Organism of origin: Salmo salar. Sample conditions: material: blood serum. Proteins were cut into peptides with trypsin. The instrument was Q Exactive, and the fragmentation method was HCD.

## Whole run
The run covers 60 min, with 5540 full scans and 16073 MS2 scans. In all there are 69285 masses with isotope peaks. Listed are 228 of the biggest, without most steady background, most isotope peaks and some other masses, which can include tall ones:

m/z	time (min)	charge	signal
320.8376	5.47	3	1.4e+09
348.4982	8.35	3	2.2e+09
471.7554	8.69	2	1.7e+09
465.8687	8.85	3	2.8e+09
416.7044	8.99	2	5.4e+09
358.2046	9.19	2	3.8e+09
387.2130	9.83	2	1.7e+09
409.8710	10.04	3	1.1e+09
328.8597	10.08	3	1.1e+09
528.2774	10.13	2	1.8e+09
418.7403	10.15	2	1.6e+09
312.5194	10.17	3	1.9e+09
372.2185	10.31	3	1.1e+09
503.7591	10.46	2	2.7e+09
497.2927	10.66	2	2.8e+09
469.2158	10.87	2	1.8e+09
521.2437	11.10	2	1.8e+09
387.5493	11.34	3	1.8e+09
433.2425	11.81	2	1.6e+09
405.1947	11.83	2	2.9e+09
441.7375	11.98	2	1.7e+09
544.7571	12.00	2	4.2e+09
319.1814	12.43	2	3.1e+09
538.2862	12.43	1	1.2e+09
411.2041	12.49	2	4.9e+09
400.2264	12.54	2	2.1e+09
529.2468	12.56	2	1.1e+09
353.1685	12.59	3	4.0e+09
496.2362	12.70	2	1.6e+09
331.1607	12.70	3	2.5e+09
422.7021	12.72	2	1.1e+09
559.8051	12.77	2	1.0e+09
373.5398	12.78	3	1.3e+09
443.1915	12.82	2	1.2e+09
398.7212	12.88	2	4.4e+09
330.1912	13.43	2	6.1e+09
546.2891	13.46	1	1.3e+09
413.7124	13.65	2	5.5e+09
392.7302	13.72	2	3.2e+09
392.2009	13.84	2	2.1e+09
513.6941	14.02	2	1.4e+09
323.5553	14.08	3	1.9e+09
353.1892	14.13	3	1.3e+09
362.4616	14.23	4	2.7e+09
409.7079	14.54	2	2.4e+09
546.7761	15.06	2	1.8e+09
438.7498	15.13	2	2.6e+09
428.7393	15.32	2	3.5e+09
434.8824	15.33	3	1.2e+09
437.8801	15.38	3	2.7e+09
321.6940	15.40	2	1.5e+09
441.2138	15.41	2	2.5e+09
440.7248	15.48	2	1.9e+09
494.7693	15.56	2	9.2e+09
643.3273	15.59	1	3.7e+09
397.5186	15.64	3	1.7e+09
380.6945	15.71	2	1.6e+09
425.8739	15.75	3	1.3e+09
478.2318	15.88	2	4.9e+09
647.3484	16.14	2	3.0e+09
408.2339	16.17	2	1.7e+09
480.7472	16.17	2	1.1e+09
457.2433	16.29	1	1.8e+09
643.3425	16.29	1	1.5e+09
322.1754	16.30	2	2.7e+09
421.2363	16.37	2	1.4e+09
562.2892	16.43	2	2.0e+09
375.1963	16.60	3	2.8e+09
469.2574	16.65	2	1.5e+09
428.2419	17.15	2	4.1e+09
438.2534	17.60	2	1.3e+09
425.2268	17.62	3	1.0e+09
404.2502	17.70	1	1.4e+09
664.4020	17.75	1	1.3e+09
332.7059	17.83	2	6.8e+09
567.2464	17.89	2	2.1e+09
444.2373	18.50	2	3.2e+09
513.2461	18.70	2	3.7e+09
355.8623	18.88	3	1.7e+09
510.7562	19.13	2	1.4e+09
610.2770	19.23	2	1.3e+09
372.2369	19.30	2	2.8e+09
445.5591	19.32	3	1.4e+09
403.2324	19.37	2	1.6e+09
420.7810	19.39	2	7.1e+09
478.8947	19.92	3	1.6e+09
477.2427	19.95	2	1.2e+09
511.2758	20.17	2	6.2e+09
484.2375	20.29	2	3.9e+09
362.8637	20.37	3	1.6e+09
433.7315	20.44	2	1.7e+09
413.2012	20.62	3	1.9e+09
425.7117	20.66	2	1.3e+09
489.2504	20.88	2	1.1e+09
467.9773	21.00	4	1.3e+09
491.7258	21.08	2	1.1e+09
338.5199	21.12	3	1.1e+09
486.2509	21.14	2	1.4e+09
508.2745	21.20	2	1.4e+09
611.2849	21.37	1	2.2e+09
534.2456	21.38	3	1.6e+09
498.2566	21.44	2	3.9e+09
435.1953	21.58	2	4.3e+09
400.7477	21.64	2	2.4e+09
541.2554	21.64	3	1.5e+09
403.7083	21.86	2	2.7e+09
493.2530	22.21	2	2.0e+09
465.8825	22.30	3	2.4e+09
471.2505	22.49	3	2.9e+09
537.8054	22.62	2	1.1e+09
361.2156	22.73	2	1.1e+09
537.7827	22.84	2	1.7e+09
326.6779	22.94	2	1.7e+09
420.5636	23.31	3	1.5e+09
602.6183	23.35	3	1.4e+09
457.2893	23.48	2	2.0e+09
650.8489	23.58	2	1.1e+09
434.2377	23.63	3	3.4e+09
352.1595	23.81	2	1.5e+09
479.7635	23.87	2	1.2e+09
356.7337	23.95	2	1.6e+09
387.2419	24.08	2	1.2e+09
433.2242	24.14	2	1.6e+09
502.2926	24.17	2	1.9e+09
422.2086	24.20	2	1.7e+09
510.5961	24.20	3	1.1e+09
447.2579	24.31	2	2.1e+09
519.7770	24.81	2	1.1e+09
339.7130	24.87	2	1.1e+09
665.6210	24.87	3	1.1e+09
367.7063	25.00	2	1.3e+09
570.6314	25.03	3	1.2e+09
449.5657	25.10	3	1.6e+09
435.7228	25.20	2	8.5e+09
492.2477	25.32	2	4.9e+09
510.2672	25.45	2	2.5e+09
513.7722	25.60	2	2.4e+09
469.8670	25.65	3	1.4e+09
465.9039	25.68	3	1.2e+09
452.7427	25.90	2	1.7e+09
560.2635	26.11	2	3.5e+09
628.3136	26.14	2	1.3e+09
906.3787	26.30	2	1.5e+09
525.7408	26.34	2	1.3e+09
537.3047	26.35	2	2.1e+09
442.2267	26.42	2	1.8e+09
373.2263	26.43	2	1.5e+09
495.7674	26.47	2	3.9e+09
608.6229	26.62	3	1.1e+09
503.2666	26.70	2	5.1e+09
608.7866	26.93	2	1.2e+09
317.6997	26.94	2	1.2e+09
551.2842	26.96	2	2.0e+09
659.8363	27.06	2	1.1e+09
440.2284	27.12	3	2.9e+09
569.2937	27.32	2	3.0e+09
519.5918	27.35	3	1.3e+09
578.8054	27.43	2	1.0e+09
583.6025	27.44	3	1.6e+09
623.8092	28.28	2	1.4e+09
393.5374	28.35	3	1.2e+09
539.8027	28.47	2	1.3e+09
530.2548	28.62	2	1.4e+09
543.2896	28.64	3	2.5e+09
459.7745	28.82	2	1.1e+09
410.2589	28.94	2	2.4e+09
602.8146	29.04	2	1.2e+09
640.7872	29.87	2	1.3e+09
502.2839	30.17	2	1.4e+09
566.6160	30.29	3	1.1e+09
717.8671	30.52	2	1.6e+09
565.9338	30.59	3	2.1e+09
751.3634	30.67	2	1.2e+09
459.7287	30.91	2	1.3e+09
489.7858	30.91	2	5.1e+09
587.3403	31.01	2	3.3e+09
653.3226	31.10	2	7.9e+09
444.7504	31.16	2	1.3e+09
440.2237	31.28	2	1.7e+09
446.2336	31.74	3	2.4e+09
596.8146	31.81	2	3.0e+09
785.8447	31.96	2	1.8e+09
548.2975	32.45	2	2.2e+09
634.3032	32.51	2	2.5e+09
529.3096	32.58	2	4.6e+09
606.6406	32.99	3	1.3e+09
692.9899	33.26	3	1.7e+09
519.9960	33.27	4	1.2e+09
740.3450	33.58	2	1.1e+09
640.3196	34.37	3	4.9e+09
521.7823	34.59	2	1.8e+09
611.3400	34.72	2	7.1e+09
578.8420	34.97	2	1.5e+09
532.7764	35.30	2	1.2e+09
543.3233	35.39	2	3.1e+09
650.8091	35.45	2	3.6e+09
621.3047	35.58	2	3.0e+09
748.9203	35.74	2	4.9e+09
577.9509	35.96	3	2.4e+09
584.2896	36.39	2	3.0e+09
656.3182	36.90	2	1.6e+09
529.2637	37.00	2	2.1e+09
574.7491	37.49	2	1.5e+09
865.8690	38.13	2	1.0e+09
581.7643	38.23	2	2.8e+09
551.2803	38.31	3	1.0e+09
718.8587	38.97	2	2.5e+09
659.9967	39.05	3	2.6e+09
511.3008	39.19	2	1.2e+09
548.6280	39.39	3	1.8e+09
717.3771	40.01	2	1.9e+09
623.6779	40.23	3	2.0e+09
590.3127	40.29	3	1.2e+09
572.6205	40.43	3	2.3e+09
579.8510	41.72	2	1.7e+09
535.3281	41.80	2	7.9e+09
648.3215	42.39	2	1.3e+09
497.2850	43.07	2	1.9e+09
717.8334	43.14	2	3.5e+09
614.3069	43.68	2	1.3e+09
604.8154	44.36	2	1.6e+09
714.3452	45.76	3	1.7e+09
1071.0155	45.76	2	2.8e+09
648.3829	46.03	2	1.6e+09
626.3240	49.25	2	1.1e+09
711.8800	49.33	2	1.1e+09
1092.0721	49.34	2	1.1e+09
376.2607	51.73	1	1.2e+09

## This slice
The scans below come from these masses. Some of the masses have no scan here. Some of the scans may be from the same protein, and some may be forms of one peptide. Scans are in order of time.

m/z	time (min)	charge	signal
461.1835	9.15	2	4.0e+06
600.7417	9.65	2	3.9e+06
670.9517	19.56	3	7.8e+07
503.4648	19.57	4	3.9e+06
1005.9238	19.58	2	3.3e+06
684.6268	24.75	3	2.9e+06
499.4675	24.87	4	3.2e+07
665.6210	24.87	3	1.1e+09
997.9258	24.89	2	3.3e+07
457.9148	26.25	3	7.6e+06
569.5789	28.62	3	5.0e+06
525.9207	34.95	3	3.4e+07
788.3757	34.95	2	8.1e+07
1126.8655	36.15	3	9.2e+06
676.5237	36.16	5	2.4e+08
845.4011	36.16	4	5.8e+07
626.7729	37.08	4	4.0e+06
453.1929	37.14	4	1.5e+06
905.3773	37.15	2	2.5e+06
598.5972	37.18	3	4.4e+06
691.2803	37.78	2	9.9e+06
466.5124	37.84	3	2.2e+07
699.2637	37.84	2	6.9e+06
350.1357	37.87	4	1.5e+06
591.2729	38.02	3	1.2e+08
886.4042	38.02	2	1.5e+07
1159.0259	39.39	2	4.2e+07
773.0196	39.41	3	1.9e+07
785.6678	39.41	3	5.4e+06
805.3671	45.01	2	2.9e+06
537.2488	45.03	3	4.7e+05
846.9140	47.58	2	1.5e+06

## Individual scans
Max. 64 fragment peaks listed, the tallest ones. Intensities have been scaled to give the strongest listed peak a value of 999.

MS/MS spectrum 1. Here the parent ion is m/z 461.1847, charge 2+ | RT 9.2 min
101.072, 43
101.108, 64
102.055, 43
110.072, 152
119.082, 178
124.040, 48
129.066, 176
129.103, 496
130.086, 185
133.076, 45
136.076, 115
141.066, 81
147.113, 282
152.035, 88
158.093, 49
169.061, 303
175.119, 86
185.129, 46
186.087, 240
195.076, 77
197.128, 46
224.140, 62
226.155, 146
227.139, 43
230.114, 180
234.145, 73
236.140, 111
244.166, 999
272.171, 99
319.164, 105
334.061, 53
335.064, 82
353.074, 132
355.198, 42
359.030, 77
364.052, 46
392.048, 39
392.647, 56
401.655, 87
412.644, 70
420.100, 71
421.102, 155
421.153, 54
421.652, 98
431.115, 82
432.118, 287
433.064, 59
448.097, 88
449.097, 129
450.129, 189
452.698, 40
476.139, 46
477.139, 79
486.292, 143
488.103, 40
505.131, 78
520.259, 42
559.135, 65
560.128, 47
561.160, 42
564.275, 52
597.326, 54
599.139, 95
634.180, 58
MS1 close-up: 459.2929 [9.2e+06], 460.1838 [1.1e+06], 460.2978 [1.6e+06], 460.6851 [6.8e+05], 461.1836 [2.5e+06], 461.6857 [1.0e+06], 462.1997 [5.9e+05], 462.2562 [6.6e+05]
Top hit: not identified

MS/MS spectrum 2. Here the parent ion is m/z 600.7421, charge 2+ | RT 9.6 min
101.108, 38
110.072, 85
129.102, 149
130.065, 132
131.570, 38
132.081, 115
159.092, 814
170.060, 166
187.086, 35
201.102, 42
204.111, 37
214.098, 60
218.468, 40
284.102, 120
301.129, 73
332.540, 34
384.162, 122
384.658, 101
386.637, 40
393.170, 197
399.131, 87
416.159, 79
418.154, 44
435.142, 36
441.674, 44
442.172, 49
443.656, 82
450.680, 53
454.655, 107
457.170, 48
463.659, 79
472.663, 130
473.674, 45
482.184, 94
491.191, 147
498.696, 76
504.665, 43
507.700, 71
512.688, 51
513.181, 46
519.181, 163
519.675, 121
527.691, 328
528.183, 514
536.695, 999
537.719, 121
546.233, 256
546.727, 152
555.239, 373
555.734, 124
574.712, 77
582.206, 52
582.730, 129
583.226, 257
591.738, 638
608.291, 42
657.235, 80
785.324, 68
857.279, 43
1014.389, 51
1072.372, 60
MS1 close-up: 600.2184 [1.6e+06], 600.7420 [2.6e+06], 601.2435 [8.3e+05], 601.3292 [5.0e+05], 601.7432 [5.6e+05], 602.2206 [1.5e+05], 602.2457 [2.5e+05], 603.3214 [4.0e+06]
Top hit: no peptide assigned

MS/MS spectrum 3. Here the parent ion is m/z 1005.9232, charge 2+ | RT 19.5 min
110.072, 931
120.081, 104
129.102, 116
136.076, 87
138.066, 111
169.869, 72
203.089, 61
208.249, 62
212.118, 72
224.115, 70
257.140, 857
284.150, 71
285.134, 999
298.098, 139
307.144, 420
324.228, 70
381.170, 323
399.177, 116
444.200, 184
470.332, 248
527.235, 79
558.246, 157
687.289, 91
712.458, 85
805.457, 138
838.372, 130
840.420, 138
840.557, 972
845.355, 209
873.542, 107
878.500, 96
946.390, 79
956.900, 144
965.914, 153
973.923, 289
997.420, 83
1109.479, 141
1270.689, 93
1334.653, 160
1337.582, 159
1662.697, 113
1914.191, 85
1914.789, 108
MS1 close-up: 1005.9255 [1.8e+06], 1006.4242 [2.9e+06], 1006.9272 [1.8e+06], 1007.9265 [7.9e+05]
Top hit: HFNQM(+15.99)LDYTSAENHC(+57.02)K (prob. 99%)
Protein: Lectin (LOC106597314, A0A1S3QVR5)
Peak annotations: b2 (285.134); imm. H (110.072); a2 (257.140); y2 (307.144); b3-H2O (381.170); parent-CH4SO²⁺ (973.923); y7 (845.355); y3 (444.200); y11 (1337.582); y4 (558.246); y9 (1109.479); internal HC(+57.02) (298.098); y1-H2O (129.102); b3 (399.177); imm. F (120.081); y5 (687.289); imm. Y (136.076); parent-NH3²⁺ (997.420); b4 (527.235)

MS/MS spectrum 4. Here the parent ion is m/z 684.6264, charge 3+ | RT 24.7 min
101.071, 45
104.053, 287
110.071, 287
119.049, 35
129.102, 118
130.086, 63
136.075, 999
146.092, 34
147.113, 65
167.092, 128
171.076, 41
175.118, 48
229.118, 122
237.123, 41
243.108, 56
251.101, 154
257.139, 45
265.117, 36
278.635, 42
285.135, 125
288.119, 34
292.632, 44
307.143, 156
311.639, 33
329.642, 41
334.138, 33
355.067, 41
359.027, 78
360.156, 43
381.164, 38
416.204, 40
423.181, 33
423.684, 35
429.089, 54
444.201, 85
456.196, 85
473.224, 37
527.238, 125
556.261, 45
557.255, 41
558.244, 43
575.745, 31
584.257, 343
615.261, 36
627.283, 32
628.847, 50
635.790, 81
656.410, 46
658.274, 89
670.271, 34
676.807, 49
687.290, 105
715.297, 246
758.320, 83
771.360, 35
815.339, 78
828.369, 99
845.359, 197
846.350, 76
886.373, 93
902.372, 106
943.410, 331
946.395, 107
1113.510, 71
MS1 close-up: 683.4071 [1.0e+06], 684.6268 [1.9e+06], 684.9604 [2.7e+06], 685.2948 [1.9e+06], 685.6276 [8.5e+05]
Top hit: HFNQMLD(+57.02)YTSAENHC(+57.02)K (prob. 25%); alternatively (+57.02)-HFNQMLDYTSAENHC(+57.02)K (prob. 15%); alternatively H(+57.02)FNQMLDYTSAENHC(+57.02)K (prob. 10%)
Localization is not certain.
Protein: Lectin (LOC106597314, A0A1S3QVR5), if the peptide is right
Peak annotations, taking the likeliest candidate: imm. Y (136.075); b7 (943.410); imm. H (110.071); imm. M (104.053); y7 (845.359); y2 (307.143); b4 (527.238); b2 (285.135); y1-H2O (129.102); y8 (946.395); y5 (687.290); b5 (658.274); y3 (444.201); y6 (758.320); y1 (147.113); y1-NH3 (130.086); internal NQ (243.108); a2 (257.139); imm. Q (101.071); y4 (558.244); b5²⁺ (329.642); internal YT-CO (237.123); b3-H2O (381.164); internal YT (265.117); y7²⁺ 13C (423.684); b6 (771.360); internal SAE (288.119); y7²⁺ (423.181)

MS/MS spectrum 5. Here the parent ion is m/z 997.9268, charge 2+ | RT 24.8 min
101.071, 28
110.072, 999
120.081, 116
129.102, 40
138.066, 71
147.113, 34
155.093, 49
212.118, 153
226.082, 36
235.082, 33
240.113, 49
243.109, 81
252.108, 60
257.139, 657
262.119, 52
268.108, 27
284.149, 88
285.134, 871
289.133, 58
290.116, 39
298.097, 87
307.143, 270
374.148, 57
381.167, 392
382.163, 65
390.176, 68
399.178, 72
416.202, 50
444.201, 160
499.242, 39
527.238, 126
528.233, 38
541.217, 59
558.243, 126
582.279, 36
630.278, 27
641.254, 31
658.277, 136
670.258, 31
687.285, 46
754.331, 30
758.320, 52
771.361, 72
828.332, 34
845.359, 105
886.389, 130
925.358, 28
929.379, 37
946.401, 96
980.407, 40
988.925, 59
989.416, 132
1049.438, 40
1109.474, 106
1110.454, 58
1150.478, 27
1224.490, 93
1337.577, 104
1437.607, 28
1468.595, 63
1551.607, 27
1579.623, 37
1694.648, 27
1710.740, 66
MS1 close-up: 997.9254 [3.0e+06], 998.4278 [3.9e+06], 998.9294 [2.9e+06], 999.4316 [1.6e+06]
Relative to scan 3, the neutral mass is about 15.99 Da lighter. Recurring here: scan 3's b4, y2, y3, y4, y5, y7, y9 and y11.
Top hit: HFNQMLDYTSAENHC(+57.02)K (prob. 99%)
Protein: Lectin (LOC106597314, A0A1S3QVR5)
Peak annotations: imm. H (110.072); b2 (285.134); a2 (257.139); b3-H2O (381.167); y2 (307.143); y3 (444.201); b5 (658.277); parent-NH3²⁺ (989.416); b7 (886.389); y4 (558.243); b4 (527.238); imm. F (120.081); y9 (1109.474); y7 (845.359); y11 (1337.577); y8 (946.401); y10 (1224.490); internal HC(+57.02) (298.097); internal NQ (243.109); b3 (399.178); b6 (771.361); internal FNQ (390.176); y14 (1710.740); y12 (1468.595); internal NH (252.108); parent-H2O²⁺ (988.925); y4-NH3 (541.217); y2-H2O (289.133); internal NQM (374.148); y6 (758.320); internal FN (262.119); y5 (687.285); b8 (1049.438); y1-H2O (129.102); y2-NH3 (290.116); a4 (499.242); y8-NH3 (929.379); y7-NH3 (828.332); y1 (147.113); b5-NH3 (641.254); y5-NH3 (670.258); b6-NH3 (754.331); imm. Q (101.071); b12 (1437.607); a5 (630.278)

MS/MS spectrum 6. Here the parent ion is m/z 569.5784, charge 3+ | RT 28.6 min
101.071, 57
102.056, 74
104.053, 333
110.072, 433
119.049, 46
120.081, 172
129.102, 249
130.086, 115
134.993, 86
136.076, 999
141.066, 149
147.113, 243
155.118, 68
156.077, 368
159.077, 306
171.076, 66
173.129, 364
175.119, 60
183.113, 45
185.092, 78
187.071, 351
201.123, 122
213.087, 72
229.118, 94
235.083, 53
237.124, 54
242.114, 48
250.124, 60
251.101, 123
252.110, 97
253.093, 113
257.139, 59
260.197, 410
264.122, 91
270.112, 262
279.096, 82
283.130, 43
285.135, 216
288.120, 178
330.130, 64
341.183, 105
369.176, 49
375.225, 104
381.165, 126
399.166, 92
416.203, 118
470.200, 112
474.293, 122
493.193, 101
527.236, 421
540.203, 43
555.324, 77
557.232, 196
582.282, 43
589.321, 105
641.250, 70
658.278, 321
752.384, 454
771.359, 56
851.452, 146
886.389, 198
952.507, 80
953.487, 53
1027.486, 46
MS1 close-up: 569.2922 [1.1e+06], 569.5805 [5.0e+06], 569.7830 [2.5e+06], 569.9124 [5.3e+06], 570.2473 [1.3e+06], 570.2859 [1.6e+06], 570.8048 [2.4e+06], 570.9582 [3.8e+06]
Relative to scan 5, the neutral mass is about 288.13 Da lighter. The peaks in common include that scan's b2, b4, b5, b6 and b7. Moved by the same mass: scan 5's y3 to 156.077 (y1 here), y5 to 399.166 (y3 here), y6 to 470.200 (y4 here), y7 to 557.232 (y5 here).
Top hit: HFNQMLDYTSAENH (prob. 99%)
Protein: Lectin (LOC106597314, A0A1S3QVR5)
Peak annotations: imm. Y (136.076); imm. H (110.072); b4 (527.236); y1 (156.077); imm. M (104.053); b5 (658.278); internal SA (159.077); y5-H2O²⁺ (270.112); b2 (285.135); b7 (886.389); y5 (557.232); internal SAE (288.120); imm. F (120.081); internal SA-H2O (141.066); b3-H2O (381.165); internal DY-CO (251.101); internal LD-CO (201.123); y2-NH3 (253.093); y4 (470.200); y2-H2O (252.110); internal LD (229.118); y3 (399.166); b4²⁺ (264.122); internal DY (279.096); imm. E (102.056); b5-NH3 (641.250); a2 (257.139); imm. Q (101.071); b6 (771.359); y5-NH3 (540.203)

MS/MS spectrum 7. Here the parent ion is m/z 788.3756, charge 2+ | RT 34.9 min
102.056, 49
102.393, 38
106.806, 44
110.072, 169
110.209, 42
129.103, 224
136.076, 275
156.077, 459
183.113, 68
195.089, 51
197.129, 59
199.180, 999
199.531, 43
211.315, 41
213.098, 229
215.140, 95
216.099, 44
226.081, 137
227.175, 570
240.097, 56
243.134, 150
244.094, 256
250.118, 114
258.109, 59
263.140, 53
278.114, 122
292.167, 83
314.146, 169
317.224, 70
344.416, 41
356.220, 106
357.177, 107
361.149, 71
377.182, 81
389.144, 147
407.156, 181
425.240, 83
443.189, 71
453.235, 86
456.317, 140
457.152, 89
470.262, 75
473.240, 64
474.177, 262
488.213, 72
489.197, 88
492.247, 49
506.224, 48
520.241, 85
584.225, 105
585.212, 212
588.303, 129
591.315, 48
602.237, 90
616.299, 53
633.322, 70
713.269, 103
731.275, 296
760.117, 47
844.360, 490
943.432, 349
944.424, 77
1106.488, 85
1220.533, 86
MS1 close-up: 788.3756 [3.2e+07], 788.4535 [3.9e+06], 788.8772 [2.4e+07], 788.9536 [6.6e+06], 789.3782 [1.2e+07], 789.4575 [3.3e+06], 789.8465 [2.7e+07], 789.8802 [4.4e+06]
Top hit: LLENYVIEQC(+57.02)TGH (prob. 99%)
Protein: Lectin (LOC106597314, A0A1S3QVR5)
Peak annotations: a2 (199.180); b2 (227.175); y7 (844.360); y1 (156.077); y8 (943.432); y6 (731.275); imm. Y (136.076); y4 (474.177); internal EN (244.094); y2 (213.098); y5-NH3 (585.212); internal ENY (407.156); imm. H (110.072); y3 (314.146); internal LE (243.134); internal ENY-H2O (389.144); internal EN-H2O (226.081); internal NY (278.114); internal NY-CO (250.118); internal LEN (357.177); b3 (356.220); y5-H2O (584.225); y6-H2O (713.269); internal LE-CO (215.140); y5 (602.237); y10 (1220.533); b4-NH3 (453.235); internal LENY (520.241); y9 (1106.488); internal NYV (377.182); b4 (470.262); b5 (633.322); internal EQ (258.109); internal EQ-H2O (240.097); b5-NH3 (616.299); internal YV (263.140); y2-H2O (195.089); imm. E (102.056); internal ENYV (506.224); internal EN-CO (216.099)

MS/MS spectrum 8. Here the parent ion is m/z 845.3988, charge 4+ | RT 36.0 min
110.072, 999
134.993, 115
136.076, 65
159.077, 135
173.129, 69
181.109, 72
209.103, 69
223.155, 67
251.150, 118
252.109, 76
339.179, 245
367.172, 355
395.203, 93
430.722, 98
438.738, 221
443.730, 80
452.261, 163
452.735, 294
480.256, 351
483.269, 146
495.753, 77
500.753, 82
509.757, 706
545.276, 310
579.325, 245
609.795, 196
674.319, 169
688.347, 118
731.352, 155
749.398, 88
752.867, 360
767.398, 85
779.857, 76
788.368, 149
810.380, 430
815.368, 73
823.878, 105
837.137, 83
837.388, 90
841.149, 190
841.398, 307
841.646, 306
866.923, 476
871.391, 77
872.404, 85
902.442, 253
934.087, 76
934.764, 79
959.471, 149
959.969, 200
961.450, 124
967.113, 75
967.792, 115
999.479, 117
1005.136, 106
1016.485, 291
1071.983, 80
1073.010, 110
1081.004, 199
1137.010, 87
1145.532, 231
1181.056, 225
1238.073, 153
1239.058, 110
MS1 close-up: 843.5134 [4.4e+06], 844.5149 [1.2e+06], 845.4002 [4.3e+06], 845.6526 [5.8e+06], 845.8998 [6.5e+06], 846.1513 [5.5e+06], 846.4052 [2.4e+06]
Top hit: TGAHLVSTHNAEENNALDEFTQWSSRPNPR (prob. 99%)
Protein: Lectin (LOC106597314, A0A1S3QVR5)
Peak annotations: imm. H (110.072); b10²⁺ (509.757); y14²⁺ (866.923); y13²⁺ (810.380); y12²⁺ (752.867); b4 (367.172); b5 (480.256); b11²⁺ (545.276); parent-NH3⁴⁺ 13C (841.398); parent-NH3⁴⁺ 13C2 (841.646); b9²⁺ (452.735); y17²⁺ (1016.485); y15²⁺ (902.442); b6 (579.325); a4 (339.179); y19²⁺ (1145.532); y20²⁺ (1181.056); y16²⁺ 13C (959.969); y18²⁺ (1081.004); b12²⁺ (609.795); parent-NH3⁴⁺ (841.149); b13²⁺ (674.319); a5 (452.261); y21²⁺ (1238.073); y16²⁺ (959.471); b15²⁺ (788.368); y4 (483.269); b2 (159.077); y11²⁺ (688.347); internal HL (251.150); b16²⁺ (823.878); b8-H2O (749.398); y19-NH3²⁺ (1137.010); b8 (767.398); b10-H2O²⁺ (500.753); b9-H2O²⁺ (443.730); y22³⁺ (871.391); internal HN (252.109); b15-NH3²⁺ (779.857); y24³⁺ (934.087); y25³⁺ (967.113); b16-NH3²⁺ (815.368); internal AH-CO (181.109); internal AH (209.103); internal HL-CO (223.155)

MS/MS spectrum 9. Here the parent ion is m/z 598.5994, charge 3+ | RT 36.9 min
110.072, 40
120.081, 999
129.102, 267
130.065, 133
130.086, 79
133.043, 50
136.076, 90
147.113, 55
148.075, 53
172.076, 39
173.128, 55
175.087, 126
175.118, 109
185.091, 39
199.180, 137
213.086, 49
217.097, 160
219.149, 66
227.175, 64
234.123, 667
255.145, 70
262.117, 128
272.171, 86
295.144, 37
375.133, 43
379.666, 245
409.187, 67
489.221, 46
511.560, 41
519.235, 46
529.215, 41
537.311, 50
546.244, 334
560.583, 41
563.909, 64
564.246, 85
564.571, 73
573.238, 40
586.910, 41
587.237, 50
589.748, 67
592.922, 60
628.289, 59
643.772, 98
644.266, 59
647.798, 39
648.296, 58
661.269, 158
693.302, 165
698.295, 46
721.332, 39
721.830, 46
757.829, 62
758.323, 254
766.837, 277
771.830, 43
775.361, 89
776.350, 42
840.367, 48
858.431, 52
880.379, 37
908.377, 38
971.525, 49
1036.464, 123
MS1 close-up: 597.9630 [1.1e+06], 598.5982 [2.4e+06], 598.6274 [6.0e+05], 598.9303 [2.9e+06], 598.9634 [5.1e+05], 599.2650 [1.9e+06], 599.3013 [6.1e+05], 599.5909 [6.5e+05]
Top hit: unidentified

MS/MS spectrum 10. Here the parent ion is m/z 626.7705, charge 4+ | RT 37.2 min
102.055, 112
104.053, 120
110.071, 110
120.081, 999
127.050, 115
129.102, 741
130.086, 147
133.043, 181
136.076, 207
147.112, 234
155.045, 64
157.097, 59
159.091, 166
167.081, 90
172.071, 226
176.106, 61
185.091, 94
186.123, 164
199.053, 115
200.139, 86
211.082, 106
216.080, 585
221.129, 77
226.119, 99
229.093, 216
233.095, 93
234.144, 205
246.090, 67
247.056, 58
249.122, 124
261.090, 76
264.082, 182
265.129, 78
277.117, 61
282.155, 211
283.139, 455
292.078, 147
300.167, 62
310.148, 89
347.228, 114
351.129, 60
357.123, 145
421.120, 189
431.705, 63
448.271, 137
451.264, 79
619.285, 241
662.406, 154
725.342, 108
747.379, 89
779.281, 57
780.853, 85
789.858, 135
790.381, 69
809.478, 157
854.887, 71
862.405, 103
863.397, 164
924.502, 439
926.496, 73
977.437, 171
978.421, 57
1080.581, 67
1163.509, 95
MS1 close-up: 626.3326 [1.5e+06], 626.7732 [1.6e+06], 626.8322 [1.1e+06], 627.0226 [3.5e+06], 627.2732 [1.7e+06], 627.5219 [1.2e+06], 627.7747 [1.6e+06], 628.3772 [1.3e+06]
Top hit: C(+57.02)MEMNLFETGKWN(+0.98)DKPC(+57.02)SQK (prob. 99%)
Protein: Lectin (LOC106597314, A0A1S3QVR5)
Peak annotations: imm. F (120.081); y1-H2O (129.102); y5 (619.285); y1 (147.112); b3 (421.120); a2 (264.082); a1 (133.043); y8 (977.437); imm. W (159.091); y14²⁺ (863.397); b2 (292.078); y1-NH3 (130.086); y13²⁺ (789.858); imm. M (104.053); imm. E (102.055); y12²⁺ (725.342); y7 (862.405); y9 (1163.509); y5²⁺ (310.148); y6 (747.379); y13-H2O²⁺ (780.853); y14-NH3²⁺ (854.887); y7²⁺ (431.705); b6 (779.281)

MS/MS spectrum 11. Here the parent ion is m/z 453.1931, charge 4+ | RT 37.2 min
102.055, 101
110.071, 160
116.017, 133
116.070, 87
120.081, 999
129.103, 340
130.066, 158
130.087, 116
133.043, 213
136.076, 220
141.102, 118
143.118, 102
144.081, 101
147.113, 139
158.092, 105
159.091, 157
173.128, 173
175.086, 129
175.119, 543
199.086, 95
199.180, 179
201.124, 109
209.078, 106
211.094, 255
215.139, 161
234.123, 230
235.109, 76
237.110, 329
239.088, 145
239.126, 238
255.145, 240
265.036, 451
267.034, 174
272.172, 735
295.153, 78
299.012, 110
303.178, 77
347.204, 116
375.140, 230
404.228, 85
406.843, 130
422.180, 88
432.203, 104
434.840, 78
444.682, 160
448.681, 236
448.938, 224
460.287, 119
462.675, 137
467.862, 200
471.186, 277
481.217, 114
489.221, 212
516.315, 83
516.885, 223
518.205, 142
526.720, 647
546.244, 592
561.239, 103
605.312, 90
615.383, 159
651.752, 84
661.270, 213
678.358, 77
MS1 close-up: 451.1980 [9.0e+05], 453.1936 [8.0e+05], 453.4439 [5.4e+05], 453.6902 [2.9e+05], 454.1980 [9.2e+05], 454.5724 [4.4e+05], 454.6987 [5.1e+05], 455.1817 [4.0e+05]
Top hit: NFFVC(+57.02)AFKPDGGC(+57.02)PR with a calcium ion in place of two protons (+37.947 Da); the site is not settled (prob. 90%)
Protein: Lectin (LOC106597314, A0A1S3QVR5)
Peak annotations: imm. F (120.081); y2 (272.172); y5 (546.244); y1 (175.119); y2-NH3 (255.145); a2 (234.123); parent-NH3⁴⁺ (448.938); y13³⁺ (516.885); imm. C(cam) (133.043); b11²⁺ (661.270); y4 (489.221); y12³⁺ (467.862); y1-NH3 (158.092); y3 (432.203); y11²⁺ (651.752); y11³⁺ (434.840)

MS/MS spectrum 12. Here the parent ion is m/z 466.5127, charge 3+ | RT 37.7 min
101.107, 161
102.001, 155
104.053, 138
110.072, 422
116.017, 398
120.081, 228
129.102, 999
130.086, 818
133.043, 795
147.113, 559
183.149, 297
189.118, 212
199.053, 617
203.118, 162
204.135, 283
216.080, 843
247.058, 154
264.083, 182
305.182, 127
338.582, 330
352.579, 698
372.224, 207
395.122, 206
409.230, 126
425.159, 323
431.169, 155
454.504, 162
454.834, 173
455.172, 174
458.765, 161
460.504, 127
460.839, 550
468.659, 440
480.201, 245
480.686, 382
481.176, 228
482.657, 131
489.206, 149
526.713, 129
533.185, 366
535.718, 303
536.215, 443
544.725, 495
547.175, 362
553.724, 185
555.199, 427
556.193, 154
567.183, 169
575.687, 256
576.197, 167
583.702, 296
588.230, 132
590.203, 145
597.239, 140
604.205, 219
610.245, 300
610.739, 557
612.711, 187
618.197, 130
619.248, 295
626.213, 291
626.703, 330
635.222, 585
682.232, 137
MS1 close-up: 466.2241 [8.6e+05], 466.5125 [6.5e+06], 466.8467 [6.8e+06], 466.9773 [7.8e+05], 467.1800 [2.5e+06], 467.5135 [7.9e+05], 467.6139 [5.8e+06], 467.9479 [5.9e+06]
Top hit: C(+57.02)MEMNLFETGK with a calcium ion in place of two protons (+37.947 Da); the site is not settled (prob. 90%)
Protein: Lectin (LOC106597314, A0A1S3QVR5)
Peak annotations: y1-H2O (129.102); y1-NH3 (130.086); a1 (133.043); y1 (147.113); y10-NH3²⁺ (610.739); parent-NH3³⁺ (460.839); y9-H2O²⁺ (544.725); y10-H2O²⁺ (610.245); y5 (619.248); y2 (204.135); y8-H2O²⁺ (480.201); imm. F (120.081); y9²⁺ (553.724); a2 (264.083); imm. K (101.107); y8²⁺ (489.206); imm. M (104.053); parent-H2O³⁺ (460.504); y3 (305.182)

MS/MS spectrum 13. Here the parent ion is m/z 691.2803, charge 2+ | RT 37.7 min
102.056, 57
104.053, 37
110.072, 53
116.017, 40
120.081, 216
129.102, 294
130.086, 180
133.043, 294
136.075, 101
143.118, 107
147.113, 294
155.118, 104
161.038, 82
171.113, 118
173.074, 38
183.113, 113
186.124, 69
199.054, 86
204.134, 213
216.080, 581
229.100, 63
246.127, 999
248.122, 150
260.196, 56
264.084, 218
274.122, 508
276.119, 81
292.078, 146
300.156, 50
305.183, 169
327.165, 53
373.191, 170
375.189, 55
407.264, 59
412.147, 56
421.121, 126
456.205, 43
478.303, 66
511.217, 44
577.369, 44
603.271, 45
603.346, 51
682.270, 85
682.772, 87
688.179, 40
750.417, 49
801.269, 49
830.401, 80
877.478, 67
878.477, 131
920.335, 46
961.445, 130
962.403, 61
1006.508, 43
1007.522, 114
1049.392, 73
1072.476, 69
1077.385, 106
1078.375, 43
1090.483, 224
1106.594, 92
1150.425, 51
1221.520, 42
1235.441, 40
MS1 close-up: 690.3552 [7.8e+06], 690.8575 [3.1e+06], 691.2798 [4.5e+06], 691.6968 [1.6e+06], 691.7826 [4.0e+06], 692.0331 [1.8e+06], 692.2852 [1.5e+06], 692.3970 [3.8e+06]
Against scan 12, this peptide measures about 15.97 Da lighter. Recurring here: that scan's y1, y2 and y3. Shifted by that mass: that scan's y5 to 603.271.
Top hit: C(+57.02)MEMNLFETGK, carrying a sodium ion in place of a proton (+21.982 Da) at an undetermined site (prob. 90%)
Protein: Lectin (LOC106597314, A0A1S3QVR5)
Peak annotations: y1-H2O (129.102); a1 (133.043); y1 (147.113); y9 (1090.483); a2 (264.084); imm. F (120.081); y2 (204.134); y1-NH3 (130.086); y3 (305.183); b2 (292.078); y8 (961.445); b3 (421.121); b8 (1077.385); parent-NH3²⁺ (682.772); parent-H2O²⁺ (682.270); y7 (830.401); a8 (1049.392); y2-H2O (186.124); y9-H2O (1072.476); imm. E (102.056); y5 (603.271); y4 (456.205); y10 (1221.520); b10 (1235.441); imm. M (104.053)

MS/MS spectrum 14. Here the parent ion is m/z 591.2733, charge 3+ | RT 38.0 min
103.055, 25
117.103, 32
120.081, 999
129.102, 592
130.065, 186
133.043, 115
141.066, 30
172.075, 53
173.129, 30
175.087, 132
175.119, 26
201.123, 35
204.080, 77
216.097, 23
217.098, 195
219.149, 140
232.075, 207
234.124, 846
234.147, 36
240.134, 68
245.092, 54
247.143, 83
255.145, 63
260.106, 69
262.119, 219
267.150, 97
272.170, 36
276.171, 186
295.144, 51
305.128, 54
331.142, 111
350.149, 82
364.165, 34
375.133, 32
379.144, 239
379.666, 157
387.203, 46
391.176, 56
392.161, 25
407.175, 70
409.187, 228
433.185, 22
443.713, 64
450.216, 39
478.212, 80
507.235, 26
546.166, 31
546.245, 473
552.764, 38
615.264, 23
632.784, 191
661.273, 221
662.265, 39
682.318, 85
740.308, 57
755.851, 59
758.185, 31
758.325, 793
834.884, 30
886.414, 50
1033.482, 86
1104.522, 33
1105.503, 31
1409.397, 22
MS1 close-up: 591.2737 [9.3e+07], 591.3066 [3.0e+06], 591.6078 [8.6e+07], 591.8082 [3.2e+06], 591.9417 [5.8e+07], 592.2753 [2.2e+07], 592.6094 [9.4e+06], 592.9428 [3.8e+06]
Compared with scan 11, the neutral mass is about 37.95 Da lighter. Shared peaks include that scan's y1, y2 and y5. Shifted by that mass, divided by the ion's charge: scan 11's y11²⁺ to 632.784.
Top hit: NFFVC(+57.02)AFKPDGGC(+57.02)PR (prob. 99%)
Protein: Lectin (LOC106597314, A0A1S3QVR5)
Peak annotations: imm. F (120.081); a2 (234.124); y7 (758.325); y5 (546.245); internal C(+57.02)AF (379.144); b3 (409.187); y6 (661.273); b2 (262.119); internal C(+57.02)A (232.075); y11²⁺ (632.784); internal FK (276.171); y7²⁺ (379.666); internal FV-CO (219.149); imm. C(cam) (133.043); y6²⁺ (331.142); internal FF-CO (267.150); y9 (1033.482); y12²⁺ (682.318); internal FV (247.143); internal FVC(+57.02)A (478.212); internal C(+57.02)A-CO (204.080); internal FVC(+57.02) (407.175); internal VC(+57.02) (260.106); y8²⁺ (443.713); y2-NH3 (255.145); y13²⁺ (755.851); y7-H2O (740.308); b3-H2O (391.176); b2-NH3 (245.092); internal FF (295.144); y8 (886.414); y10²⁺ (552.764); y2 (272.170); y10 (1104.522); y1 (175.119); internal C(+57.02)AFK (507.235); b3-NH3 (392.161)

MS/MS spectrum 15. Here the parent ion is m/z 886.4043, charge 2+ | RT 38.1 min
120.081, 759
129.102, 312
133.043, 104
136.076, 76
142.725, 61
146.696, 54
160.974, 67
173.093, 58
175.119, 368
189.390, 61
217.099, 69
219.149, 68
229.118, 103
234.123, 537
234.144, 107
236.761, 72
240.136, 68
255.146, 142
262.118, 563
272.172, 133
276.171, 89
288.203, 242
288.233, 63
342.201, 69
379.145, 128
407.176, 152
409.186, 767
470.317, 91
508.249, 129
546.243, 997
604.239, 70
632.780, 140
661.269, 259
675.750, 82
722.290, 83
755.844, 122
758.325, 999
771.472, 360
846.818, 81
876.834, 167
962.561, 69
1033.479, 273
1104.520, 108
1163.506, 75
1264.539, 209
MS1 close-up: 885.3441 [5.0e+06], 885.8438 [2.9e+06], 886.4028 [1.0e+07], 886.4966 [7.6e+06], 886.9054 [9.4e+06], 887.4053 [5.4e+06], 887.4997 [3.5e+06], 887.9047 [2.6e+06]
Same neutral mass as scan 14, in a different charge state and at about the same time. The peaks in common include that scan's y2, y5, y6, y7, y9, y10, y11²⁺ and y13²⁺.
Top hit: NFFVC(+57.02)AFKPDGGC(+57.02)PR (prob. 99%)
Protein: Lectin (LOC106597314, A0A1S3QVR5)
Peak annotations: y7 (758.325); y5 (546.243); b3 (409.186); imm. F (120.081); b2 (262.118); a2 (234.123); y1 (175.119); y9 (1033.479); y6 (661.269); y11 (1264.539); internal FVC(+57.02) (407.176); y2-NH3 (255.146); y11²⁺ (632.780); y2 (272.172); b4 (508.249); internal C(+57.02)AF (379.145); y13²⁺ (755.844); y10 (1104.520); imm. C(cam) (133.043); internal FK (276.171); b6-NH3 (722.290)

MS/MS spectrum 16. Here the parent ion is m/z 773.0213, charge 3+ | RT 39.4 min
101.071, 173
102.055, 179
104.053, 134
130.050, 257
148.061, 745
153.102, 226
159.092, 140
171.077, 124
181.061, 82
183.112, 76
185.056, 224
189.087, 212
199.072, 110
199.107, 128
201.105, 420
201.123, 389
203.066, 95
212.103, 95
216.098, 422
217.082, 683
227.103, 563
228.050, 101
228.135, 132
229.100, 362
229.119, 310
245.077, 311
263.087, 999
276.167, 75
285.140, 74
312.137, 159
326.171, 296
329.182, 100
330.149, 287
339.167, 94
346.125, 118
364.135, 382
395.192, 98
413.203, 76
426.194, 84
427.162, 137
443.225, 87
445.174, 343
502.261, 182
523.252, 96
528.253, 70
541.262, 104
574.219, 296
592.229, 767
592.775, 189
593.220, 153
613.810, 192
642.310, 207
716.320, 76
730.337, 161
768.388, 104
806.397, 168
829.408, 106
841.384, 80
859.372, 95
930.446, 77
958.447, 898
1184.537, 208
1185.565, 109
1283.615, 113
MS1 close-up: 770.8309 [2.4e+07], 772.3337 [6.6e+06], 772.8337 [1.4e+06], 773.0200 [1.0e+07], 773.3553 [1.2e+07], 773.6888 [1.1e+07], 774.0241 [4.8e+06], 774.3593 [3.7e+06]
Top hit: VEDTDRLEPEVSQLNPMTDE (prob. 99%)
Protein: Lectin (LOC106597314, A0A1S3QVR5)
Peak annotations: y2 (263.087); b8 (958.447); y5 (592.229); y1 (148.061); internal DT (217.082); internal EP (227.103); internal SQ (216.098); internal PM-CO (201.105); a2 (201.123); y3 (364.135); internal PM (229.100); internal PMTD (445.174); y2-H2O (245.077); b2 (229.119); y5-H2O (574.219); internal PEV (326.171); internal PMT (330.149); y1-H2O (130.050); internal DT-CO (189.087); b10 (1184.537); b11²⁺ (642.310); b10²⁺ (592.775); imm. E (102.055); imm. Q (101.071); b14²⁺ (806.397); internal PMT-H2O (312.137); imm. M (104.053); internal LN (228.135); internal EP-CO (199.107); y3-H2O (346.125); b11 (1283.615); internal DT-H2O (199.072); b7 (829.408); internal PEVSQ (541.262); internal SQL (329.182); internal NP (212.103); internal SQLN (443.225); b6 (716.320); internal PEVS (413.203); b9²⁺ (528.253)

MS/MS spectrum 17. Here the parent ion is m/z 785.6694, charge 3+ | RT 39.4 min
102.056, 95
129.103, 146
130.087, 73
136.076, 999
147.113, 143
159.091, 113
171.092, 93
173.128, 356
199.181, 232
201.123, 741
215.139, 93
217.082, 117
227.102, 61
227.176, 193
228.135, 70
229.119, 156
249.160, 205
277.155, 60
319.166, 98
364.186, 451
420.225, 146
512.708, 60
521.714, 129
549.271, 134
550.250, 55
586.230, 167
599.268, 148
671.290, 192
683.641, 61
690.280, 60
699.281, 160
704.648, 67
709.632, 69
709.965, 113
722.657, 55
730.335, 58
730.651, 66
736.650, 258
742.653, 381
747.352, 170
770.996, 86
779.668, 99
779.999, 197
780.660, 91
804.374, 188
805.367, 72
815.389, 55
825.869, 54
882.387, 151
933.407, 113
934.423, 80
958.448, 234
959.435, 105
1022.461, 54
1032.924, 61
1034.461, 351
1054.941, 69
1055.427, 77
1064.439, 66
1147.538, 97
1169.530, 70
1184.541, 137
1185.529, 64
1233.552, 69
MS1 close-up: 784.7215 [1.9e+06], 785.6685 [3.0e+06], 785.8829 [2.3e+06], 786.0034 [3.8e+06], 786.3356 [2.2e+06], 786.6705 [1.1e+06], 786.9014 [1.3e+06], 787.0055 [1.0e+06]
Top hit: VEDTDRLEPEVSQLNPMTDE plus a calcium ion in place of two protons (+37.947 Da), site not determined (prob. 40%)
Protein: Lectin (LOC106597314, A0A1S3QVR5), if the peptide is right
Peak annotations: a2 (201.123); y9 (1034.461); b8 (958.448); parent-NH3³⁺ (779.999); y17³⁺ (671.290); b6-NH3 (699.281); b2 (229.119); b15²⁺ (882.387); y18³⁺ 13C (709.965); parent-H2O³⁺ (779.668); imm. E (102.056); y18-NH3²⁺ (1055.427); y18-H2O²⁺ (1054.941); y18³⁺ (709.632)

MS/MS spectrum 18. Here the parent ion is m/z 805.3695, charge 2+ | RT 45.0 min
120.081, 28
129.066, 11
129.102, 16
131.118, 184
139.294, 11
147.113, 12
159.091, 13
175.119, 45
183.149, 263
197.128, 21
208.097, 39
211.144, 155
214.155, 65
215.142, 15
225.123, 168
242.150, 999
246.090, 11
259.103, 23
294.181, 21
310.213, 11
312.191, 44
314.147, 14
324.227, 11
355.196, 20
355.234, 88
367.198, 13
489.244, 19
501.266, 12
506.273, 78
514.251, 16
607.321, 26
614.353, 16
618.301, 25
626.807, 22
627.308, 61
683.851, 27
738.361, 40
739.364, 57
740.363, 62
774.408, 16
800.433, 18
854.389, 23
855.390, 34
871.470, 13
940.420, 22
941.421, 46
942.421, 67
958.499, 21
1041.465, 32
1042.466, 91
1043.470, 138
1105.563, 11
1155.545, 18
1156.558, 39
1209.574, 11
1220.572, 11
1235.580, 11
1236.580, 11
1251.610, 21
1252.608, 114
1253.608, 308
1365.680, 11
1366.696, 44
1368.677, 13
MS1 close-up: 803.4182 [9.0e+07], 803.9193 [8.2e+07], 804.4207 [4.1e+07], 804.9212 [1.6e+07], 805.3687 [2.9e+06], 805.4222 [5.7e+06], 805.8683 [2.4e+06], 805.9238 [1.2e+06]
Top hit: GSNMDFSAWIQEPK (prob. 90%)
Protein: Lectin (LOC106597314, A0A1S3QVR5)
Peak annotations: imm. F (120.081); b3 (259.103); y8 (958.499); y3-H2O (355.196); y6 (800.433); y5 (614.353); y1-H2O (129.102); y7 (871.470); imm. W (159.091); y1 (147.113); y4 (501.266); y10 (1220.572); y9 (1105.563)

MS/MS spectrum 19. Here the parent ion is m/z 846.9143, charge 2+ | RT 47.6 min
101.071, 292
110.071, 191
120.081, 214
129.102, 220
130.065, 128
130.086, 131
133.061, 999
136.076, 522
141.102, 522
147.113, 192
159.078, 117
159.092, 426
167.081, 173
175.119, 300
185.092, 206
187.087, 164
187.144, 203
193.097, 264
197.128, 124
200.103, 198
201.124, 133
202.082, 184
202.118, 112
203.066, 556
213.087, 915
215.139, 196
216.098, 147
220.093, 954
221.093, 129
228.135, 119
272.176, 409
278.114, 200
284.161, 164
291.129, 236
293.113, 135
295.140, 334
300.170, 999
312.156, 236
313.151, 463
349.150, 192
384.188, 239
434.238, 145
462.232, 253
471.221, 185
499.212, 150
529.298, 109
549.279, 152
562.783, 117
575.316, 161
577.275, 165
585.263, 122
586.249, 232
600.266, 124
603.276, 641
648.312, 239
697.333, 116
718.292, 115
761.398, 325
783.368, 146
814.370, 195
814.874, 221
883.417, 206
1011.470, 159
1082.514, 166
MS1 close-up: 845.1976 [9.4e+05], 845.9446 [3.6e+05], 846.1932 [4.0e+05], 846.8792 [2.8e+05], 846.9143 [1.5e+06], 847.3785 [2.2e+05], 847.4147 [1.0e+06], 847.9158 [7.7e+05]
Top hit: IWLGGYALTDPSQASN (prob. 90%)
Protein: Lectin (LOC106597314, A0A1S3QVR5)
Peak annotations: y1 (133.061); b2 (300.170); y2 (220.093); y6 (603.276); y2-NH3 (203.066); imm. Y (136.076); internal PSQ (313.151); imm. W (159.092); a2 (272.176); internal PSQ-H2O (295.140); b7 (761.398); imm. Q (101.071); internal PSQA (384.188); y3 (291.129); y6-NH3 (586.249); internal GGY (278.114); internal GGYA (349.150); internal PSQAS (471.221); y2-H2O (202.082); y6-H2O (585.263); internal LGG (228.135)

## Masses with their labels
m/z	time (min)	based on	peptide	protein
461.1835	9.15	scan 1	not assigned	-
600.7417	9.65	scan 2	not assigned	-
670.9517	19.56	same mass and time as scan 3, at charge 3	HFNQM(+15.99)LDYTSAENHC(+57.02)K	Lectin (A0A1S3QVR5)
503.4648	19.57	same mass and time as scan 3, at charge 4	HFNQM(+15.99)LDYTSAENHC(+57.02)K	Lectin (A0A1S3QVR5)
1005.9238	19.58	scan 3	HFNQM(+15.99)LDYTSAENHC(+57.02)K	Lectin (A0A1S3QVR5)
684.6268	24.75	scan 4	HFNQMLD(+57.02)YTSAENHC(+57.02)K (only a guess)	Lectin (A0A1S3QVR5), if the peptide is right
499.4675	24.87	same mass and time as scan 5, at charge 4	HFNQMLDYTSAENHC(+57.02)K	Lectin (A0A1S3QVR5)
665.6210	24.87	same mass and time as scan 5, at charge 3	HFNQMLDYTSAENHC(+57.02)K	Lectin (A0A1S3QVR5)
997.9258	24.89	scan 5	HFNQMLDYTSAENHC(+57.02)K	Lectin (A0A1S3QVR5)
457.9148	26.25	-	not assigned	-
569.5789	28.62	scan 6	HFNQMLDYTSAENH	Lectin (A0A1S3QVR5)
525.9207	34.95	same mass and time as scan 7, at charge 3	LLENYVIEQC(+57.02)TGH	Lectin (A0A1S3QVR5)
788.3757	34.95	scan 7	LLENYVIEQC(+57.02)TGH	Lectin (A0A1S3QVR5)
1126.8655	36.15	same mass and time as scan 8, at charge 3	TGAHLVSTHNAEENNALDEFTQWSSRPNPR	Lectin (A0A1S3QVR5)
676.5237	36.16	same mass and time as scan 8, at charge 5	TGAHLVSTHNAEENNALDEFTQWSSRPNPR	Lectin (A0A1S3QVR5)
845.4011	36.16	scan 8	TGAHLVSTHNAEENNALDEFTQWSSRPNPR	Lectin (A0A1S3QVR5)
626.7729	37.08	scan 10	C(+57.02)MEMNLFETGKWN(+0.98)DKPC(+57.02)SQK	Lectin (A0A1S3QVR5)
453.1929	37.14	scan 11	NFFVC(+57.02)AFKPDGGC(+57.02)PR plus a calcium ion in place of two protons (+37.947 Da), site not determined	Lectin (A0A1S3QVR5)
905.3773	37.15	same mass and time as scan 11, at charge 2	NFFVC(+57.02)AFKPDGGC(+57.02)PR, carrying a calcium ion in place of two protons (+37.947 Da) at an undetermined site	Lectin (A0A1S3QVR5)
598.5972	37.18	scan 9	not assigned	-
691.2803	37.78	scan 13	C(+57.02)MEMNLFETGK plus a sodium ion in place of a proton (+21.982 Da), site not determined	Lectin (A0A1S3QVR5)
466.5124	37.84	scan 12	C(+57.02)MEMNLFETGK plus a calcium ion in place of two protons (+37.947 Da), site not determined	Lectin (A0A1S3QVR5)
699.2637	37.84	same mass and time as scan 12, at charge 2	C(+57.02)MEMNLFETGK plus a calcium ion in place of two protons (+37.947 Da), site not determined	Lectin (A0A1S3QVR5)
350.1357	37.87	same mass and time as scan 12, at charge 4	C(+57.02)MEMNLFETGK + a calcium ion in place of two protons (+37.947 Da) (site open)	Lectin (A0A1S3QVR5)
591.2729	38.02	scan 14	NFFVC(+57.02)AFKPDGGC(+57.02)PR	Lectin (A0A1S3QVR5)
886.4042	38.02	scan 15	NFFVC(+57.02)AFKPDGGC(+57.02)PR	Lectin (A0A1S3QVR5)
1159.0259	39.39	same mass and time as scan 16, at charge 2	VEDTDRLEPEVSQLNPMTDE	Lectin (A0A1S3QVR5)
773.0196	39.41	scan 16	VEDTDRLEPEVSQLNPMTDE	Lectin (A0A1S3QVR5)
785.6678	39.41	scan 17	VEDTDRLEPEVSQLNPMTDE, carrying a calcium ion in place of two protons (+37.947 Da) at an undetermined site (only a guess)	Lectin (A0A1S3QVR5), if the peptide is right
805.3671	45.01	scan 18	GSNMDFSAWIQEPK	Lectin (A0A1S3QVR5)
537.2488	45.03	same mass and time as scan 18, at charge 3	GSNMDFSAWIQEPK	Lectin (A0A1S3QVR5)
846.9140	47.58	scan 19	IWLGGYALTDPSQASN	Lectin (A0A1S3QVR5)

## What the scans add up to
- Scans 3, 5, 6, 7, 8, 10, 11, 12, 13, 14, 15, 16, 18 and 19: 10 peptides of Lectin (LOC106597314, A0A1S3QVR5). These scans cover residues 31-43, 56-71, 75-120, 126-139 and 147-201 of its 201 residues. Scans 4 and 17 may belong here too.